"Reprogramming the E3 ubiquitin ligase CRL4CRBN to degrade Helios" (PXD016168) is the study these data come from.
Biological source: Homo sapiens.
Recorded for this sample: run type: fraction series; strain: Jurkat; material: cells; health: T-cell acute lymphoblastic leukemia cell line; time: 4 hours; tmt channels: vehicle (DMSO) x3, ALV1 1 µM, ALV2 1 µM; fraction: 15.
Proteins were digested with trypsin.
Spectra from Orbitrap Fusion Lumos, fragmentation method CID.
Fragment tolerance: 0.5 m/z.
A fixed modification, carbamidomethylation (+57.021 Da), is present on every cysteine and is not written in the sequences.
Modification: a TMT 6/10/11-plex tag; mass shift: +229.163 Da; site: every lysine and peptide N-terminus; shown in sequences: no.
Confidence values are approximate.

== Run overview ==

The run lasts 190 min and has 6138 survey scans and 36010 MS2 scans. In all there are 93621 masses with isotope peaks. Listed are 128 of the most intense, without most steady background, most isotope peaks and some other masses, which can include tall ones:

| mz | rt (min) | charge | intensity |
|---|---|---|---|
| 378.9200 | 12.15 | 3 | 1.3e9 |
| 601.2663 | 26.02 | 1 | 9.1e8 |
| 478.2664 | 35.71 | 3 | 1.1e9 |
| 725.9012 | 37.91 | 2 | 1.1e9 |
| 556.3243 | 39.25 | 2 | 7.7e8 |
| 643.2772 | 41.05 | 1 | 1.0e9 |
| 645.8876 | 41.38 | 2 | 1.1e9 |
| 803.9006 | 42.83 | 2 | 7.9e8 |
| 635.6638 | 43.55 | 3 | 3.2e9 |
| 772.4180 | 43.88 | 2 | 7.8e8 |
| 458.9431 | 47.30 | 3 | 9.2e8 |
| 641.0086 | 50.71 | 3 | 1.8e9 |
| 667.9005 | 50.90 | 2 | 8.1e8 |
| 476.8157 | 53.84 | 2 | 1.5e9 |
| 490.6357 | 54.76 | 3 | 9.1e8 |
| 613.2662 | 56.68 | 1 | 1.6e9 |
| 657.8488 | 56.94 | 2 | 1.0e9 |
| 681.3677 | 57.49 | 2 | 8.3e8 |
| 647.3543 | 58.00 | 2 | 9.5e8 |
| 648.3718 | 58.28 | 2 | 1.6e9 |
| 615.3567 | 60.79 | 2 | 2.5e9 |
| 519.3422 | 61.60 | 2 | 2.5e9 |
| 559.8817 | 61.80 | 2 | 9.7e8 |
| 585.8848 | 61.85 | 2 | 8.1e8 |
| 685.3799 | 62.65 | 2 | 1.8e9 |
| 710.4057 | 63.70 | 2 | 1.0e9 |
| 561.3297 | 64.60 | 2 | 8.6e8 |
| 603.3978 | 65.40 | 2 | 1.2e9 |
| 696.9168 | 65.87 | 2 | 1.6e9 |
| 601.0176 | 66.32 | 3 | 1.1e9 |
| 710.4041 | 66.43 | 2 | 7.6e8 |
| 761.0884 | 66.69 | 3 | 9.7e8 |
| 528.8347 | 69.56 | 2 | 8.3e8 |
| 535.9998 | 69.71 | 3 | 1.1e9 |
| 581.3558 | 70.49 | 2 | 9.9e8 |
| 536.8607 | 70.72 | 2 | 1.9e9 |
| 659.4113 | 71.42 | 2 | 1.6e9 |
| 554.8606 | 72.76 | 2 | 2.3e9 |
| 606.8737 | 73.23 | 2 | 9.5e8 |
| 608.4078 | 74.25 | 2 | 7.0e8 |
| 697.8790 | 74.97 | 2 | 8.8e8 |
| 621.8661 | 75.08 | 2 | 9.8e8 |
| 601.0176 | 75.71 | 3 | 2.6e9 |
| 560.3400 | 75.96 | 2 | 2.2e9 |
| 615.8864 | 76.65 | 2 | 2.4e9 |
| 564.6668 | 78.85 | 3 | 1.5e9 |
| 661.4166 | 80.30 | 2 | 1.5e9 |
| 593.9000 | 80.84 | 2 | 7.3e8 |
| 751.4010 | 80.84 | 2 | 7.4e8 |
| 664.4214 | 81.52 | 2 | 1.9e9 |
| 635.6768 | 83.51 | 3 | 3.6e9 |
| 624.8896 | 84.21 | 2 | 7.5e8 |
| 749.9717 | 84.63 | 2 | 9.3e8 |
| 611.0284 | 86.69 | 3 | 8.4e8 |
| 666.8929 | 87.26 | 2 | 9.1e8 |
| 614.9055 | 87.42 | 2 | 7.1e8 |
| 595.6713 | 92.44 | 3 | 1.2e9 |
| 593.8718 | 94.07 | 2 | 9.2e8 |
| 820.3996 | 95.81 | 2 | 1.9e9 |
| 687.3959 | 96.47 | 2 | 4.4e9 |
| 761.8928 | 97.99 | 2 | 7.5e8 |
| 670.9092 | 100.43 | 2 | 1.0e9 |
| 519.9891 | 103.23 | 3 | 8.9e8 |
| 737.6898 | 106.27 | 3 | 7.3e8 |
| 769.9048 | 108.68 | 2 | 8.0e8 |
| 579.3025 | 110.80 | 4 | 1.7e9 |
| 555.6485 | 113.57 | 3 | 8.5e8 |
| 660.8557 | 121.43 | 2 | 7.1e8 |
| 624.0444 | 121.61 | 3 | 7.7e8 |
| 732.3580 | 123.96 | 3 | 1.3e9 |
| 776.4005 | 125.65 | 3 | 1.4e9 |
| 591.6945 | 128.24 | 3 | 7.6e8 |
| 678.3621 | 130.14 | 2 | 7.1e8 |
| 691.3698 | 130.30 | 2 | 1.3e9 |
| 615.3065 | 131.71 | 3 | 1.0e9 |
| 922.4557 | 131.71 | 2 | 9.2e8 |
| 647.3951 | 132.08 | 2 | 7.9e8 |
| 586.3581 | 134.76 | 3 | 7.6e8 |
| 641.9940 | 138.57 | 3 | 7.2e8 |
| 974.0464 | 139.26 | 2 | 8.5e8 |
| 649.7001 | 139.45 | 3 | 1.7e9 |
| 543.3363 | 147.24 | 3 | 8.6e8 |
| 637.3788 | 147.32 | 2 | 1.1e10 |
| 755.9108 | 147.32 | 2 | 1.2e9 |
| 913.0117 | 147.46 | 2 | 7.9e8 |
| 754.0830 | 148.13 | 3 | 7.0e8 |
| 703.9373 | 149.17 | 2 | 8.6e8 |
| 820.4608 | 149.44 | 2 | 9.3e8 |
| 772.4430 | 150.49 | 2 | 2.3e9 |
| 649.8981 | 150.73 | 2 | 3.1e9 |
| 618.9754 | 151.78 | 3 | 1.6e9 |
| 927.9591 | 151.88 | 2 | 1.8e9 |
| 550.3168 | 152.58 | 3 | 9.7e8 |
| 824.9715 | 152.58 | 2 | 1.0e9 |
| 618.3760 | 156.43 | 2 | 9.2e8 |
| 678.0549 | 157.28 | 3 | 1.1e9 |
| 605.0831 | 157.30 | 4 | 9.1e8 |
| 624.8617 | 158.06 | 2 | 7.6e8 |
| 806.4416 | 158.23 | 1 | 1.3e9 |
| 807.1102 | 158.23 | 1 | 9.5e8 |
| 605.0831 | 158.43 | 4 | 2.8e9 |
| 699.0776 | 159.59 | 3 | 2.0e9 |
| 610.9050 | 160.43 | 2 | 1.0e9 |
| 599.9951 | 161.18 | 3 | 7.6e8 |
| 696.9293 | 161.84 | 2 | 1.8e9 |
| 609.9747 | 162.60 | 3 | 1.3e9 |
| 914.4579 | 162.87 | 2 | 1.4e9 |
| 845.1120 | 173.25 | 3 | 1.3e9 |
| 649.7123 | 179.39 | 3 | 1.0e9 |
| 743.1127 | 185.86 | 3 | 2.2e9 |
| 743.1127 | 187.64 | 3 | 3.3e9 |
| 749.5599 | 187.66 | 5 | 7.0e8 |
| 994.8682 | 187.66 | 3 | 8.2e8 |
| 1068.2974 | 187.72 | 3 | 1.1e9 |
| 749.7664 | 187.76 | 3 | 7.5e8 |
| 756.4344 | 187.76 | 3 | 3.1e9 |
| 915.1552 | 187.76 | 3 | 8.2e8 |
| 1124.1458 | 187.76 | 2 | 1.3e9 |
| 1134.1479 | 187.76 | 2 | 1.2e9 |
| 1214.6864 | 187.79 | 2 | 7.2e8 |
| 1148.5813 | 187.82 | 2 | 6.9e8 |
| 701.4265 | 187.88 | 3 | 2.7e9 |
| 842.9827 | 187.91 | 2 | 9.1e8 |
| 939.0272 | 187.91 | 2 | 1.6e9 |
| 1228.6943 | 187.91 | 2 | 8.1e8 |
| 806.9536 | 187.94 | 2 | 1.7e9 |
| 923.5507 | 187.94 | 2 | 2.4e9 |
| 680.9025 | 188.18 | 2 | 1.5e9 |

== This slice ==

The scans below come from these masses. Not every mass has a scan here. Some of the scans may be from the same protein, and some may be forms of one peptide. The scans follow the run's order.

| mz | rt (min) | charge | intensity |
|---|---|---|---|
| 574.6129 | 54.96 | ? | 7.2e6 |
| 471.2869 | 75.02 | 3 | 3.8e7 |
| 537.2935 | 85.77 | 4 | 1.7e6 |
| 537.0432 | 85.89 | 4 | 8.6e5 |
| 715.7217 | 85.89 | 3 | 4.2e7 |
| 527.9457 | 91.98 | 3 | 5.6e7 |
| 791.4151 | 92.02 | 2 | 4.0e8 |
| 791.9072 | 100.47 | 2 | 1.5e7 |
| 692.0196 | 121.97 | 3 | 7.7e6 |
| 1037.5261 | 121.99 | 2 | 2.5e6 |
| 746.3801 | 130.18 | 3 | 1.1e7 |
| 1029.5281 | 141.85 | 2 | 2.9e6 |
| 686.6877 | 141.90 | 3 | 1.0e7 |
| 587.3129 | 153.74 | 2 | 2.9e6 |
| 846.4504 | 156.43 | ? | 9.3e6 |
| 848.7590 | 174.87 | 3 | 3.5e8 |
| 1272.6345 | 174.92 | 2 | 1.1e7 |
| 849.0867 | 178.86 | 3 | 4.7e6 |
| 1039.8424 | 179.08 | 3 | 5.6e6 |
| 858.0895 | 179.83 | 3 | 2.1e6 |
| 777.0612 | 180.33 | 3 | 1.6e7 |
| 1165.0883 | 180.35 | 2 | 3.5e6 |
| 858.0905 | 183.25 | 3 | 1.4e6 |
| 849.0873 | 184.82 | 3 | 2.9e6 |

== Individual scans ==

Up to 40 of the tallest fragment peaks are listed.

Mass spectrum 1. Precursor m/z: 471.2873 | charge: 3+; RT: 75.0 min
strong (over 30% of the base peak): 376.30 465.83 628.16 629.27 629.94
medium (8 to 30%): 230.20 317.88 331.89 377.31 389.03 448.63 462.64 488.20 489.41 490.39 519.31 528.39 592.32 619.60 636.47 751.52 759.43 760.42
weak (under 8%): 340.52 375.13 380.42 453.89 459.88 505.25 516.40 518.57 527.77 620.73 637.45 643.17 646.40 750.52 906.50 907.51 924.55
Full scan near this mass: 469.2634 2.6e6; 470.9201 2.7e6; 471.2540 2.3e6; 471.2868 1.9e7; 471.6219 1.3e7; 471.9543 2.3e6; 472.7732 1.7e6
Identified fragments: 376.30 [y1 +K], 489.41 [y2 +I], 636.47 [y3 +F], 750.52 [y4 +N], 331.89 [b3²⁺ +RFE], 389.03 [b4²⁺ +N], 462.64 [b5²⁺ +F], 516.40 [b2-NH3], 759.43 [b4-NH3], 906.50 [b5-NH3], 377.31 [y1+i]
Top candidate: RFENFIK - high, 98%
Protein: Mitochondrial ribonuclease P catalytic subunit (PRORP, O15091)

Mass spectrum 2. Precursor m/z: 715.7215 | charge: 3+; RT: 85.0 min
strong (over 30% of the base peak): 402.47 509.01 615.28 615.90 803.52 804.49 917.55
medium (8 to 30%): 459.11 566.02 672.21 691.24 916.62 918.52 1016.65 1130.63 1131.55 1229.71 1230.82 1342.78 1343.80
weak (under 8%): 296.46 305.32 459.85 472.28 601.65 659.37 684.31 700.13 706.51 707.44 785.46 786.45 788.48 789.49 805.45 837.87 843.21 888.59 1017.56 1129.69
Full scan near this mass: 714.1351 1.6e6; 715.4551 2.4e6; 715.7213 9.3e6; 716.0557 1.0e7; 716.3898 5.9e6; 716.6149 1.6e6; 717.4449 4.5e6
Identified fragments: 472.28 [y4], 305.32 [y5²⁺ +H], 706.51 [y6 +P], 803.52 [y7 +P], 402.47 [y7²⁺], 916.62 [y8 +I], 459.11 [y8²⁺], 1129.69 [y10 +NV], 659.37 [b4], 788.48 [b5 +E], 917.55 [b6 +E], 1016.65 [b7 +V], 1130.63 [b8 +N], 566.02 [b8²⁺], 1229.71 [b9 +V], 1342.78 [b10 +I], 672.21 [b10²⁺], 785.46 [y7-H2O], 786.45 [y7-NH3], 615.28 [y11²⁺ or b9²⁺], 789.49 [b5+i], 918.52 [b6+i], 1017.56 [b7+i], 1131.55 [b8+i]
Top candidate: SNLDEEVNVIPPHTPVR - high, 99%
Protein: Retinoblastoma-associated protein (RB1, P06400)

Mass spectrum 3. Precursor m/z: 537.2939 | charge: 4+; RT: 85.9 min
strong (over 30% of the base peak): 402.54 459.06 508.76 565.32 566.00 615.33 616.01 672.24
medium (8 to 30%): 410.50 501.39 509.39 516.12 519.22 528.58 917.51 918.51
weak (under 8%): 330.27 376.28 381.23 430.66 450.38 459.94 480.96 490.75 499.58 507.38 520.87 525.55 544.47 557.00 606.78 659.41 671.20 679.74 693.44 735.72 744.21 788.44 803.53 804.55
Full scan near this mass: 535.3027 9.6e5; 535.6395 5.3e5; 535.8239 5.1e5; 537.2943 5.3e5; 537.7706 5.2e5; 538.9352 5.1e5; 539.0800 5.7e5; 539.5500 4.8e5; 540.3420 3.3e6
Identified fragments: 803.53 [y7], 402.54 [y7²⁺], 459.06 [y8²⁺ +I], 508.76 [y9²⁺ +V], 565.32 [y10²⁺ +N], 410.50 [y11³⁺ +V], 744.21 [y13²⁺ +EE], 544.47 [b3 +SNL], 659.41 [b4 +D], 788.44 [b5 +E], 917.51 [b6 +E], 672.24 [b10²⁺], 615.33 [b9²⁺ or y11²⁺], 918.51 [b6+i]
Top candidate: SNLDEEVNVIPPHTPVR with an M+1 precursor - high, 98%
Protein: Retinoblastoma-associated protein (RB1, P06400)

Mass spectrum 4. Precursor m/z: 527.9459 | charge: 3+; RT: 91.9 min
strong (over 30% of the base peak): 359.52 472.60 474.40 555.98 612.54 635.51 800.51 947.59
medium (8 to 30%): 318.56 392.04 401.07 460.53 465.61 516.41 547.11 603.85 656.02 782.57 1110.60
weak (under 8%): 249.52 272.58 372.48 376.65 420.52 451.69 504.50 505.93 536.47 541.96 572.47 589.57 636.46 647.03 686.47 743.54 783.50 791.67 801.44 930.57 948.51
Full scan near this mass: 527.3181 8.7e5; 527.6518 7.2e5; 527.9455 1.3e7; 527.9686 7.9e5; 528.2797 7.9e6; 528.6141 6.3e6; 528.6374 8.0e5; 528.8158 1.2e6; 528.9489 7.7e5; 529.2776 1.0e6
Identified fragments: 359.52 [y3 +SPR], 472.60 [y4 +I], 635.51 [y5 +Y], 318.56 [y5²⁺], 782.57 [y6 +F], 420.52 [y7²⁺ +G], 505.93 [y9²⁺ +NG], 572.47 [b3 +NLD], 686.47 [b4 +N], 743.54 [b5 +G], 800.51 [b6 +G], 401.07 [b6²⁺], 947.59 [b7 +F], 474.40 [b7²⁺], 1110.60 [b8 +Y], 555.98 [b8²⁺], 612.54 [b9²⁺ +I], 656.02 [b10²⁺ +S], 930.57 [b7-NH3], 465.61 [b7-H2O²⁺], 547.11 [b8-H2O²⁺], 647.03 [b10-H2O²⁺], 392.04 [y6²⁺ or b6-H2O²⁺], 636.46 [y5+i], 801.44 [b6+i], 948.51 [b7+i]
Top candidate: NLDNGGFYISPR - high, 99%
Protein: Tyrosine-protein kinase Lck (LCK, P06239)

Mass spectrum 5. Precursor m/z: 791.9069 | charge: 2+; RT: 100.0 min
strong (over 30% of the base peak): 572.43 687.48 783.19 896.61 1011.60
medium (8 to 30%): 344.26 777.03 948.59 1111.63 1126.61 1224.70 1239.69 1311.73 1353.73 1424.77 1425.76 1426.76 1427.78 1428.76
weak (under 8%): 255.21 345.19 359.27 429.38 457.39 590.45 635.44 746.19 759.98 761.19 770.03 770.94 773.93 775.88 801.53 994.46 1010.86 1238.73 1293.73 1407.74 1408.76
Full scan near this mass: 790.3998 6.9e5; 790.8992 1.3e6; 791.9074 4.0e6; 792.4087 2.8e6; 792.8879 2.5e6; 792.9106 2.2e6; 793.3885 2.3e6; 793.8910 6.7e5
Relative to scan 4, this peptide measures about 0.98 Da heavier. The peaks in common include that scan's b3, y3 and y5.
Identified fragments: 359.27 [y3 +SPR], 635.44 [y5 +YI], 896.61 [y8 +GGF], 1011.60 [y9 +N(+0.98)], 1126.61 [y10 +D], 1239.69 [y11 +L], 344.26 [b1 +N], 457.39 [b2 +L], 572.43 [b3 +D], 687.48 [b4 +N(+0.98)], 801.53 [b6 +GG], 948.59 [b7 +F], 1111.63 [b8 +Y], 1224.70 [b9 +I], 1311.73 [b10 +S], 1408.76 [b11 +P], 255.21 [y2-NH3], 1293.73 [b10-H2O], 429.38 [a2], 783.19 [parent-H2O²⁺]
Top candidate: NLDN(+0.98)GGFYISPR - high, 99%
Protein: Tyrosine-protein kinase Lck (LCK, P06239)

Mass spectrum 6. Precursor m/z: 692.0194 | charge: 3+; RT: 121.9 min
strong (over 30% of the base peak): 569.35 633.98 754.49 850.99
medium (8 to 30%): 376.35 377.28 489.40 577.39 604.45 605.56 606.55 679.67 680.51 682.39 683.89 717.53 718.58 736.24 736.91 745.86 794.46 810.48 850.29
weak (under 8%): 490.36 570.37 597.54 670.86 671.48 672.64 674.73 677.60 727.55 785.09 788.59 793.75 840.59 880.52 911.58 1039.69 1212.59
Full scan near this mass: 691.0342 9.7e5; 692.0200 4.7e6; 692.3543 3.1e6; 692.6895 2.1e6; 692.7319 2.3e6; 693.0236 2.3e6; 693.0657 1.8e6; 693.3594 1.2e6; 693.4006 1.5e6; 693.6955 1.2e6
Identified fragments: 376.35 [y1 +K], 489.40 [y2 +L], 604.45 [y3 +D], 717.53 [y4 +L], 880.52 [b6], 679.67 [b11²⁺], 736.24 [b12²⁺ +L], 850.29 [b14²⁺ +DL], 377.28 [y1+i]
Top candidate: SM(+15.99)GETESGDAFLDLK - fairly high, 90%
Protein: Eukaryotic translation initiation factor 4E transporter (EIF4ENIF1, Q9NRA8)

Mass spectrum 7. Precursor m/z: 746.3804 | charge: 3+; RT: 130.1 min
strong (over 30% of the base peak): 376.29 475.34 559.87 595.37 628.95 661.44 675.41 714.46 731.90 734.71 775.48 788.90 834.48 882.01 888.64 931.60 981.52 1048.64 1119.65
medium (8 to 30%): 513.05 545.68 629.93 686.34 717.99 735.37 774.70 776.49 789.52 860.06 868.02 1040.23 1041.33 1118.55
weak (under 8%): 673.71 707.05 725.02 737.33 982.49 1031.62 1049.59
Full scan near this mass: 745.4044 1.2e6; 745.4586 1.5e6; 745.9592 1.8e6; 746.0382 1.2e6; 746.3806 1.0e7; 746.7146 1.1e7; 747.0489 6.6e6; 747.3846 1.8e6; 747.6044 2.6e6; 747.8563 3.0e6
Identified fragments: 376.29 [y1 +K], 475.34 [y2 +V], 661.44 [y3 +W], 775.48 [y4 +N], 888.64 [y5 +I], 1048.64 [y6 +C], 1119.65 [y7 +A], 628.95 [y8²⁺ +H], 860.06 [y12²⁺], 735.37 [b4], 834.48 [b5 +V], 981.52 [b6 +F], 1118.55 [b7 +H], 559.87 [b7²⁺], 595.37 [b8²⁺ +A], 675.41 [b9²⁺ +C], 731.90 [b10²⁺ +I], 788.90 [b11²⁺ +N], 882.01 [b12²⁺ +W], 931.60 [b13²⁺ +V], 1031.62 [y6-NH3], 776.49 [y4+i], 982.49 [b6+i], 1049.59 [y6+i]
Top candidate: CESEVFHACINWVK - high, 99%
Protein: Kelch-like ECH-associated protein 1 (KEAP1, Q14145)

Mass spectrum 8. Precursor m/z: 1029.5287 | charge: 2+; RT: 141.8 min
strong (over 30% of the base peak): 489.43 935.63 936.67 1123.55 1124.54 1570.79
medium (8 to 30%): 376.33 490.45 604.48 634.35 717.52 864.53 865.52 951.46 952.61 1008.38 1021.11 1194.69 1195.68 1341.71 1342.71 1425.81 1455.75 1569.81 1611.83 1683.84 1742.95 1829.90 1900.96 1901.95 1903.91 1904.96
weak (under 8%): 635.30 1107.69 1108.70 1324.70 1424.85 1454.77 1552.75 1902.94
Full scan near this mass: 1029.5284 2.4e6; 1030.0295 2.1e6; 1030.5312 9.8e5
Relative to scan 6, the neutral mass is about 15.99 Da lighter. The peaks in common include scan 6's y1, y2, y3 and y4.
Identified fragments: 376.33 [y1 +K], 489.43 [y2 +L], 604.48 [y3 +D], 717.52 [y4 +L], 935.63 [y6 +AF], 1107.69 [y8 +GD], 1194.69 [y9 +S], 1424.85 [y11 +TE], 634.35 [b4], 951.46 [b7 +TES], 1008.38 [b8 +G], 1123.55 [b9 +D], 1341.71 [b11 +AF], 1454.77 [b12 +L], 1569.81 [b13 +D], 1324.70 [b11-NH3], 1552.75 [b13-NH3], 864.53 [b6 or y5], 490.45 [y2+i], 635.30 [b4+i], 952.61 [b7+i]
Top candidate: SMGETESGDAFLDLK - high, 99%
Protein: Eukaryotic translation initiation factor 4E transporter (EIF4ENIF1, Q9NRA8)

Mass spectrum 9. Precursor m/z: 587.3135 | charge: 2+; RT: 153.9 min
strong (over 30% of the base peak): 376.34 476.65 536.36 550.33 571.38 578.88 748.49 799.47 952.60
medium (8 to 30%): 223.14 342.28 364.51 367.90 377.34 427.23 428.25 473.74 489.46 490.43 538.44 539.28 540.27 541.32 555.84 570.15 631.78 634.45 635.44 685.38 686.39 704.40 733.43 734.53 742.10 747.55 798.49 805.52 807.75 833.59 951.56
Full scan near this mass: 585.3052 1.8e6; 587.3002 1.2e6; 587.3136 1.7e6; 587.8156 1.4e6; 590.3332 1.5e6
Identified fragments: 223.14 [y2 +FG], 427.23 [y4 +GM(+15.99)], 540.27 [y5 +L], 634.45 [b3 +QLY], 747.55 [b4 +L], 951.56 [b6 +GM(+15.99)], 685.38 [y6-H2O]
Top candidate: QLYLGM(+15.99)FG - fairly high, 90%
Protein: Tetratricopeptide repeat protein 9C (TTC9C, Q8N5M4)

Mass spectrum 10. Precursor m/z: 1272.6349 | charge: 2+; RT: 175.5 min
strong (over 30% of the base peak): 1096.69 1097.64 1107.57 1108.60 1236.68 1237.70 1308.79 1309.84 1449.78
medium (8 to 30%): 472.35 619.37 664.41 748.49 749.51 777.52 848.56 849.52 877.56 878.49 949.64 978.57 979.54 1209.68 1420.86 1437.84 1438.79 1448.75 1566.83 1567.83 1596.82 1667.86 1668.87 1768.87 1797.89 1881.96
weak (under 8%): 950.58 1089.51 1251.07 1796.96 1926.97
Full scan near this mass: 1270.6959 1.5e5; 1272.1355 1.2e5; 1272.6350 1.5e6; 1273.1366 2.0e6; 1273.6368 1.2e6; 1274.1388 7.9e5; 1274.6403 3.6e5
Identified fragments: 664.41 [y3 +CQK], 777.52 [y4 +L], 848.56 [y5 +A], 949.64 [y6 +T], 1096.69 [y7 +F], 1308.79 [y9 +PD], 1437.84 [y10 +E], 1566.83 [y11 +E], 1667.86 [y12 +T], 1796.96 [y13 +E], 472.35 [b2 +LE], 619.37 [b3 +F], 748.49 [b4 +E], 877.56 [b5 +E], 978.57 [b6 +T], 1107.57 [b7 +E], 1236.68 [b8 +E], 1448.75 [b10 +PD], 1089.51 [b7-H2O], 1567.83 [a11], 1668.87 [a12], 749.51 [b4+i], 878.49 [b5+i], 979.54 [b6+i], 1237.70 [b8+i]
Top candidate: LEFEETEEPDFTALCQK - high, 99%
Protein: Retinoblastoma-associated protein (RB1, P06400)

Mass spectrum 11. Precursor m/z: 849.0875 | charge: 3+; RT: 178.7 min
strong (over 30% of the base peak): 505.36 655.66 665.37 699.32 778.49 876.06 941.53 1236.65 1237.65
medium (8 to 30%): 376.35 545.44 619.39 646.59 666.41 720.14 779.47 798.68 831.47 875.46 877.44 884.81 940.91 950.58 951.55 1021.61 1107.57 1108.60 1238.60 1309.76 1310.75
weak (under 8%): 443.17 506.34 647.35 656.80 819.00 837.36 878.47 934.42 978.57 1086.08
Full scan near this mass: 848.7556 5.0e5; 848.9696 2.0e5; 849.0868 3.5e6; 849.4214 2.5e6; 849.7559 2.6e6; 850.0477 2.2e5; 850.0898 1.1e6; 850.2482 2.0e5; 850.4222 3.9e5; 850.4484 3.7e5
Compared with scan 10, the neutral mass is about 0.99 Da heavier. The peaks in common include that scan's b3, b5, b6, b7 and b8.
Identified fragments: 376.35 [y1 +K], 505.36 [y2 +Q(+0.98)], 665.37 [y3 +C], 778.49 [y4 +L], 950.58 [y6 +TA], 1309.76 [y9 +PDF], 655.66 [y9²⁺], 720.14 [y10²⁺ +E], 619.39 [b3 +LEF], 877.44 [b5 +EE], 978.57 [b6 +T], 1107.57 [b7 +E], 1236.65 [b8 +E], 798.68 [b11²⁺ +PDF], 884.81 [b13²⁺ +TA], 940.91 [b14²⁺ +L], 831.47 [y5-H2O], 646.59 [y9-H2O²⁺], 875.46 [b13-H2O²⁺], 506.34 [y2+i], 666.41 [y3+i], 779.47 [y4+i], 878.47 [b5+i], 951.55 [y6+i], 1237.65 [b8+i]
Top candidate: LEFEETEEPDFTALCQ(+0.98)K - high, 99%
Protein: Retinoblastoma-associated protein (RB1, P06400)

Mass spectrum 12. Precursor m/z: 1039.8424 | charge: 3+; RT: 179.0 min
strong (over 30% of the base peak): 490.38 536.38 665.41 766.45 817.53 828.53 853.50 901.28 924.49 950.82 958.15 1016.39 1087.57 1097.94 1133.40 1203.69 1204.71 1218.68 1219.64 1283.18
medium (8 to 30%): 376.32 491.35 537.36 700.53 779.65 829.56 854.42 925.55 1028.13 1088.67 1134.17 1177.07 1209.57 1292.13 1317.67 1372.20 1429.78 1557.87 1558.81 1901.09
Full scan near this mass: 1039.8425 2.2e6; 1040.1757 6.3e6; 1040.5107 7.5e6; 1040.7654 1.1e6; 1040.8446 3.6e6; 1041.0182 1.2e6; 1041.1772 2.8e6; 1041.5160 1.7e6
Identified fragments: 376.32 [y1 +K], 536.38 [y2 +C], 665.41 [y3 +E], 766.45 [y4 +T], 853.50 [y5 +S], 924.49 [y6 +A], 1087.57 [y7 +Y], 1218.68 [y8 +M], 1317.67 [y9 +V], 958.15 [y16²⁺], 1209.57 [y20²⁺], 490.38 [b2 +FL], 700.53 [b4 +PL], 828.53 [b5 +Q], 1203.69 [b8 +SQC], 1429.78 [b10 +PE], 1557.87 [b12 +GA], 779.65 [b12²⁺], 901.28 [b15²⁺ +GDA], 950.82 [b16²⁺ +V], 1016.39 [b17²⁺ +M], 1097.94 [b18²⁺ +Y], 1133.40 [b19²⁺ +A], 491.35 [b2+i], 537.36 [y2+i], 829.56 [b5+i], 854.42 [y5+i], 925.55 [y6+i], 1088.67 [y7+i], 1204.71 [b8+i], 1219.64 [y8+i], 1558.81 [b12+i]
Top candidate: FLPLQSQCPEGAGDAVMYASTECK - high, 99%
Protein: Kelch-like ECH-associated protein 1 (KEAP1, Q14145)

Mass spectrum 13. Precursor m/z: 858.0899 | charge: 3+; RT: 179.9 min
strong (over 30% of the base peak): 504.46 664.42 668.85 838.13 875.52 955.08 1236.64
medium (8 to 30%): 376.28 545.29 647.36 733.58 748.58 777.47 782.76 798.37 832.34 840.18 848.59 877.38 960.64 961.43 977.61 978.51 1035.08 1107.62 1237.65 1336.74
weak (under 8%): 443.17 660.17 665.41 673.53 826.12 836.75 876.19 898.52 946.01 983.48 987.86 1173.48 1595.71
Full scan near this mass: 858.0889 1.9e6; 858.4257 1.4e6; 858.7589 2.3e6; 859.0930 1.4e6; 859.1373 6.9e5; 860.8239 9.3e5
Against scan 10, this peptide measures about 27.99 Da heavier. Shared peaks include scan 10's b4, b5, b7, b8, y3, y4 and y5. Moved by the same mass: that scan's y6 to 977.61, y9 to 1336.74.
Identified fragments: 376.28 [y1 +K], 504.46 [y2 +Q], 664.42 [y3 +C], 777.47 [y4 +L], 848.59 [y5 +A], 977.61 [y6 +T(+27.99)], 1336.74 [y9 +PDF], 668.85 [y9²⁺], 733.58 [y10²⁺ +E], 748.58 [b4], 877.38 [b5 +E], 1107.62 [b7 +TE], 1236.64 [b8 +E], 1595.71 [b11 +PDF], 898.52 [b13²⁺ +T(+27.99)A], 955.08 [b14²⁺ +L], 1035.08 [b15²⁺ +C], 647.36 [y3-NH3], 946.01 [b14-H2O²⁺], 798.37 [b11²⁺ or y11²⁺], 960.64 [b6-H2O or y6-NH3], 665.41 [y3+i], 1237.65 [b8+i]
Top candidate: LEFEETEEPDFT(+27.99)ALCQK - fairly high, 90%
Protein: Retinoblastoma-associated protein (RB1, P06400)

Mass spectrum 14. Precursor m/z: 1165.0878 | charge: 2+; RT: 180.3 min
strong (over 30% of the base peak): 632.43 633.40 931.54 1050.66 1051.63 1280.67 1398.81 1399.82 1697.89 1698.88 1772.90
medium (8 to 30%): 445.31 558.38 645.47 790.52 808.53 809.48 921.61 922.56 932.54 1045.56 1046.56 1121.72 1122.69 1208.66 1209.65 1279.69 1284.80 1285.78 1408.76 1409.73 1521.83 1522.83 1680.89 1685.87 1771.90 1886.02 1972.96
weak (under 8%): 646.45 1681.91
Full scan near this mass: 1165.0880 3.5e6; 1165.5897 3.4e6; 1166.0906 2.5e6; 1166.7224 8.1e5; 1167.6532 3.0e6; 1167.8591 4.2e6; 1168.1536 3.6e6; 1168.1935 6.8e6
Identified fragments: 632.43 [y5], 931.54 [y8 +PSD], 1045.56 [y9 +N], 1208.66 [y10 +Y], 1279.69 [y11 +A], 1408.76 [y12 +E], 1521.83 [y13 +L], 1771.90 [y15 +SY], 445.31 [b2 +QS], 558.38 [b3 +L], 645.47 [b4 +S], 808.53 [b5 +Y], 921.61 [b6 +L], 1050.66 [b7 +E], 1121.72 [b8 +A], 1284.80 [b9 +Y], 1398.81 [b10 +N], 1697.89 [b13 +PSD], 790.52 [b5-H2O], 1680.89 [b13-NH3], 633.40 [y5+i], 646.45 [b4+i], 809.48 [b5+i], 922.56 [b6+i], 932.54 [y8+i], 1051.63 [b7+i], 1681.91 [b13-NH3+i]
Top candidate: QSLSYLEAYNPSDGTWLR - high, 99%
Protein: Kelch-like ECH-associated protein 1 (KEAP1, Q14145)

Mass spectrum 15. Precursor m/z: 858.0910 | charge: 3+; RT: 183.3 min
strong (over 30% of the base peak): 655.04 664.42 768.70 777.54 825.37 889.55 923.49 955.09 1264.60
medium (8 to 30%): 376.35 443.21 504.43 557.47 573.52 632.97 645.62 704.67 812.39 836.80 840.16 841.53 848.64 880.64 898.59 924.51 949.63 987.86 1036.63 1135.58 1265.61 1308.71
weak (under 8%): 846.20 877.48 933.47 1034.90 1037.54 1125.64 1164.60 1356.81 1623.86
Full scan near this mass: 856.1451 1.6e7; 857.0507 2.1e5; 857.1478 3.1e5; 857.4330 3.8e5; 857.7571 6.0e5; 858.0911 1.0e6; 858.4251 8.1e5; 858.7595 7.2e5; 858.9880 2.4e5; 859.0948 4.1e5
Same precursor as scan 13, but 3 min later. A modification may sit on another residue here, which would move the fragments between the two sites. The peaks in common include scan 13's b5, b13²⁺, b14²⁺, b15²⁺, y1, y2, y3 and y4.
Identified fragments: 376.35 [y1 +K], 504.43 [y2 +Q], 664.42 [y3 +C], 777.54 [y4 +L], 949.63 [y6 +TA], 1308.71 [y9 +PDF], 655.04 [y9²⁺], 877.48 [b5], 1135.58 [b7 +T(+27.99)E], 1264.60 [b8 +E], 632.97 [b8²⁺], 1623.86 [b11 +PDF], 812.39 [b11²⁺], 898.59 [b13²⁺ +TA], 955.09 [b14²⁺ +L], 1034.90 [b15²⁺ +C], 889.55 [b13-H2O²⁺], 848.64 [y5 or y12²⁺], 1265.61 [b8+i]
Top candidate: LEFEET(+27.99)EEPDFTALCQK - fairly high, 85%
Protein: Retinoblastoma-associated protein (RB1, P06400)

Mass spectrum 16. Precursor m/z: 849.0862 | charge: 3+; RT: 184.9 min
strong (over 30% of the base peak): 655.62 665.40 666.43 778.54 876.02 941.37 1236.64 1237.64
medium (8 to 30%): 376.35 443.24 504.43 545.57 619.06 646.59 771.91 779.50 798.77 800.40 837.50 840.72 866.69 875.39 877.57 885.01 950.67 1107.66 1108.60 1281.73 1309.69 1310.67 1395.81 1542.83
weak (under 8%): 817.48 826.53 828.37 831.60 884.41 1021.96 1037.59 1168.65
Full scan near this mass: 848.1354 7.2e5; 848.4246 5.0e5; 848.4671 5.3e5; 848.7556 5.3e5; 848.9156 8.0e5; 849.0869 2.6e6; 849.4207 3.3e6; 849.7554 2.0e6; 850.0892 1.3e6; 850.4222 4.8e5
Same precursor as scan 11, but 6 min later. Recurring here: scan 11's b13²⁺, b14²⁺, y1, y3, y4, y6, y9 and y9²⁺.
Identified fragments: 376.35 [y1 +K], 665.40 [y3 +CQ(+0.98)], 778.54 [y4 +L], 950.67 [y6 +TA], 1309.69 [y9 +PDF], 655.62 [y9²⁺], 1037.59 [y15²⁺], 877.57 [b5], 1107.66 [b7 +TE], 1236.64 [b8 +E], 619.06 [b8²⁺], 798.77 [b11²⁺ +PDF], 884.41 [b13²⁺ +TA], 941.37 [b14²⁺ +L], 831.60 [y5-H2O], 646.59 [y9-H2O²⁺], 666.43 [y3+i], 779.50 [y4+i], 1237.64 [b8+i], 1310.67 [y9+i]
Top candidate: LEFEETEEPDFTALCQ(+0.98)K - fairly high, 95%
Protein: Retinoblastoma-associated protein (RB1, P06400)

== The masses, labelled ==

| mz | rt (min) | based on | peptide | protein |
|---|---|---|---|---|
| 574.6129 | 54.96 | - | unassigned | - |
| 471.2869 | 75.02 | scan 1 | RFENFIK | PRORP |
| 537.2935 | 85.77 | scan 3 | SNLDEEVNVIPPHTPVR with an M+1 precursor | RB1 |
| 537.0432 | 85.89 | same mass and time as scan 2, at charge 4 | SNLDEEVNVIPPHTPVR | RB1 |
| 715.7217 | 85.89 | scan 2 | SNLDEEVNVIPPHTPVR | RB1 |
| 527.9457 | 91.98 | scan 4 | NLDNGGFYISPR | LCK |
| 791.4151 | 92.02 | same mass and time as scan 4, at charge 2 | NLDNGGFYISPR | LCK |
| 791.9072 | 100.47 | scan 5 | NLDN(+0.98)GGFYISPR | LCK |
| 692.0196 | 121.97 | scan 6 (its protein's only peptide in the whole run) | SM(+15.99)GETESGDAFLDLK | EIF4ENIF1 (rests on one peptide) |
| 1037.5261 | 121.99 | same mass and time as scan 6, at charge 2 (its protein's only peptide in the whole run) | SM(+15.99)GETESGDAFLDLK | EIF4ENIF1 (rests on one peptide) |
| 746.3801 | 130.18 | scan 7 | CESEVFHACINWVK | KEAP1 |
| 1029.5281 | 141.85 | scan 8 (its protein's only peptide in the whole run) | SMGETESGDAFLDLK | EIF4ENIF1 (rests on one peptide) |
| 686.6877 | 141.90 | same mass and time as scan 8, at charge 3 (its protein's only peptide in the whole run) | SMGETESGDAFLDLK | EIF4ENIF1 (rests on one peptide) |
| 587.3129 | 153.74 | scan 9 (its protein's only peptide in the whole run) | QLYLGM(+15.99)FG | TTC9C (rests on one peptide) |
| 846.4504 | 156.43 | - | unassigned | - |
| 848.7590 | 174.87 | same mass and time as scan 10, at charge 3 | LEFEETEEPDFTALCQK | RB1 |
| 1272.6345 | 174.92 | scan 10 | LEFEETEEPDFTALCQK | RB1 |
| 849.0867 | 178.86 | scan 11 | LEFEETEEPDFTALCQ(+0.98)K | RB1 |
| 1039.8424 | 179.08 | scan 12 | FLPLQSQCPEGAGDAVMYASTECK | KEAP1 |
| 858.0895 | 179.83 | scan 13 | LEFEETEEPDFT(+27.99)ALCQK | RB1 |
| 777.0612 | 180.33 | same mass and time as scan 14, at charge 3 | QSLSYLEAYNPSDGTWLR | KEAP1 |
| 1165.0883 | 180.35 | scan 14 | QSLSYLEAYNPSDGTWLR | KEAP1 |
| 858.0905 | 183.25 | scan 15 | LEFEET(+27.99)EEPDFTALCQK | RB1 |
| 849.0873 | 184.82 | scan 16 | LEFEETEEPDFTALCQ(+0.98)K | RB1 |

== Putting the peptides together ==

- Scans 2, 3, 10, 11, 13, 15 and 16: 2 peptides of Retinoblastoma-associated protein (RB1, P06400). These scans cover residues 47-63 and 360-376 of its 928 residues.
- Scans 7, 12 and 14: 3 peptides of Kelch-like ECH-associated protein 1 (KEAP1, Q14145). These scans cover residues 16-39, 241-254 and 337-354 of its 624 residues.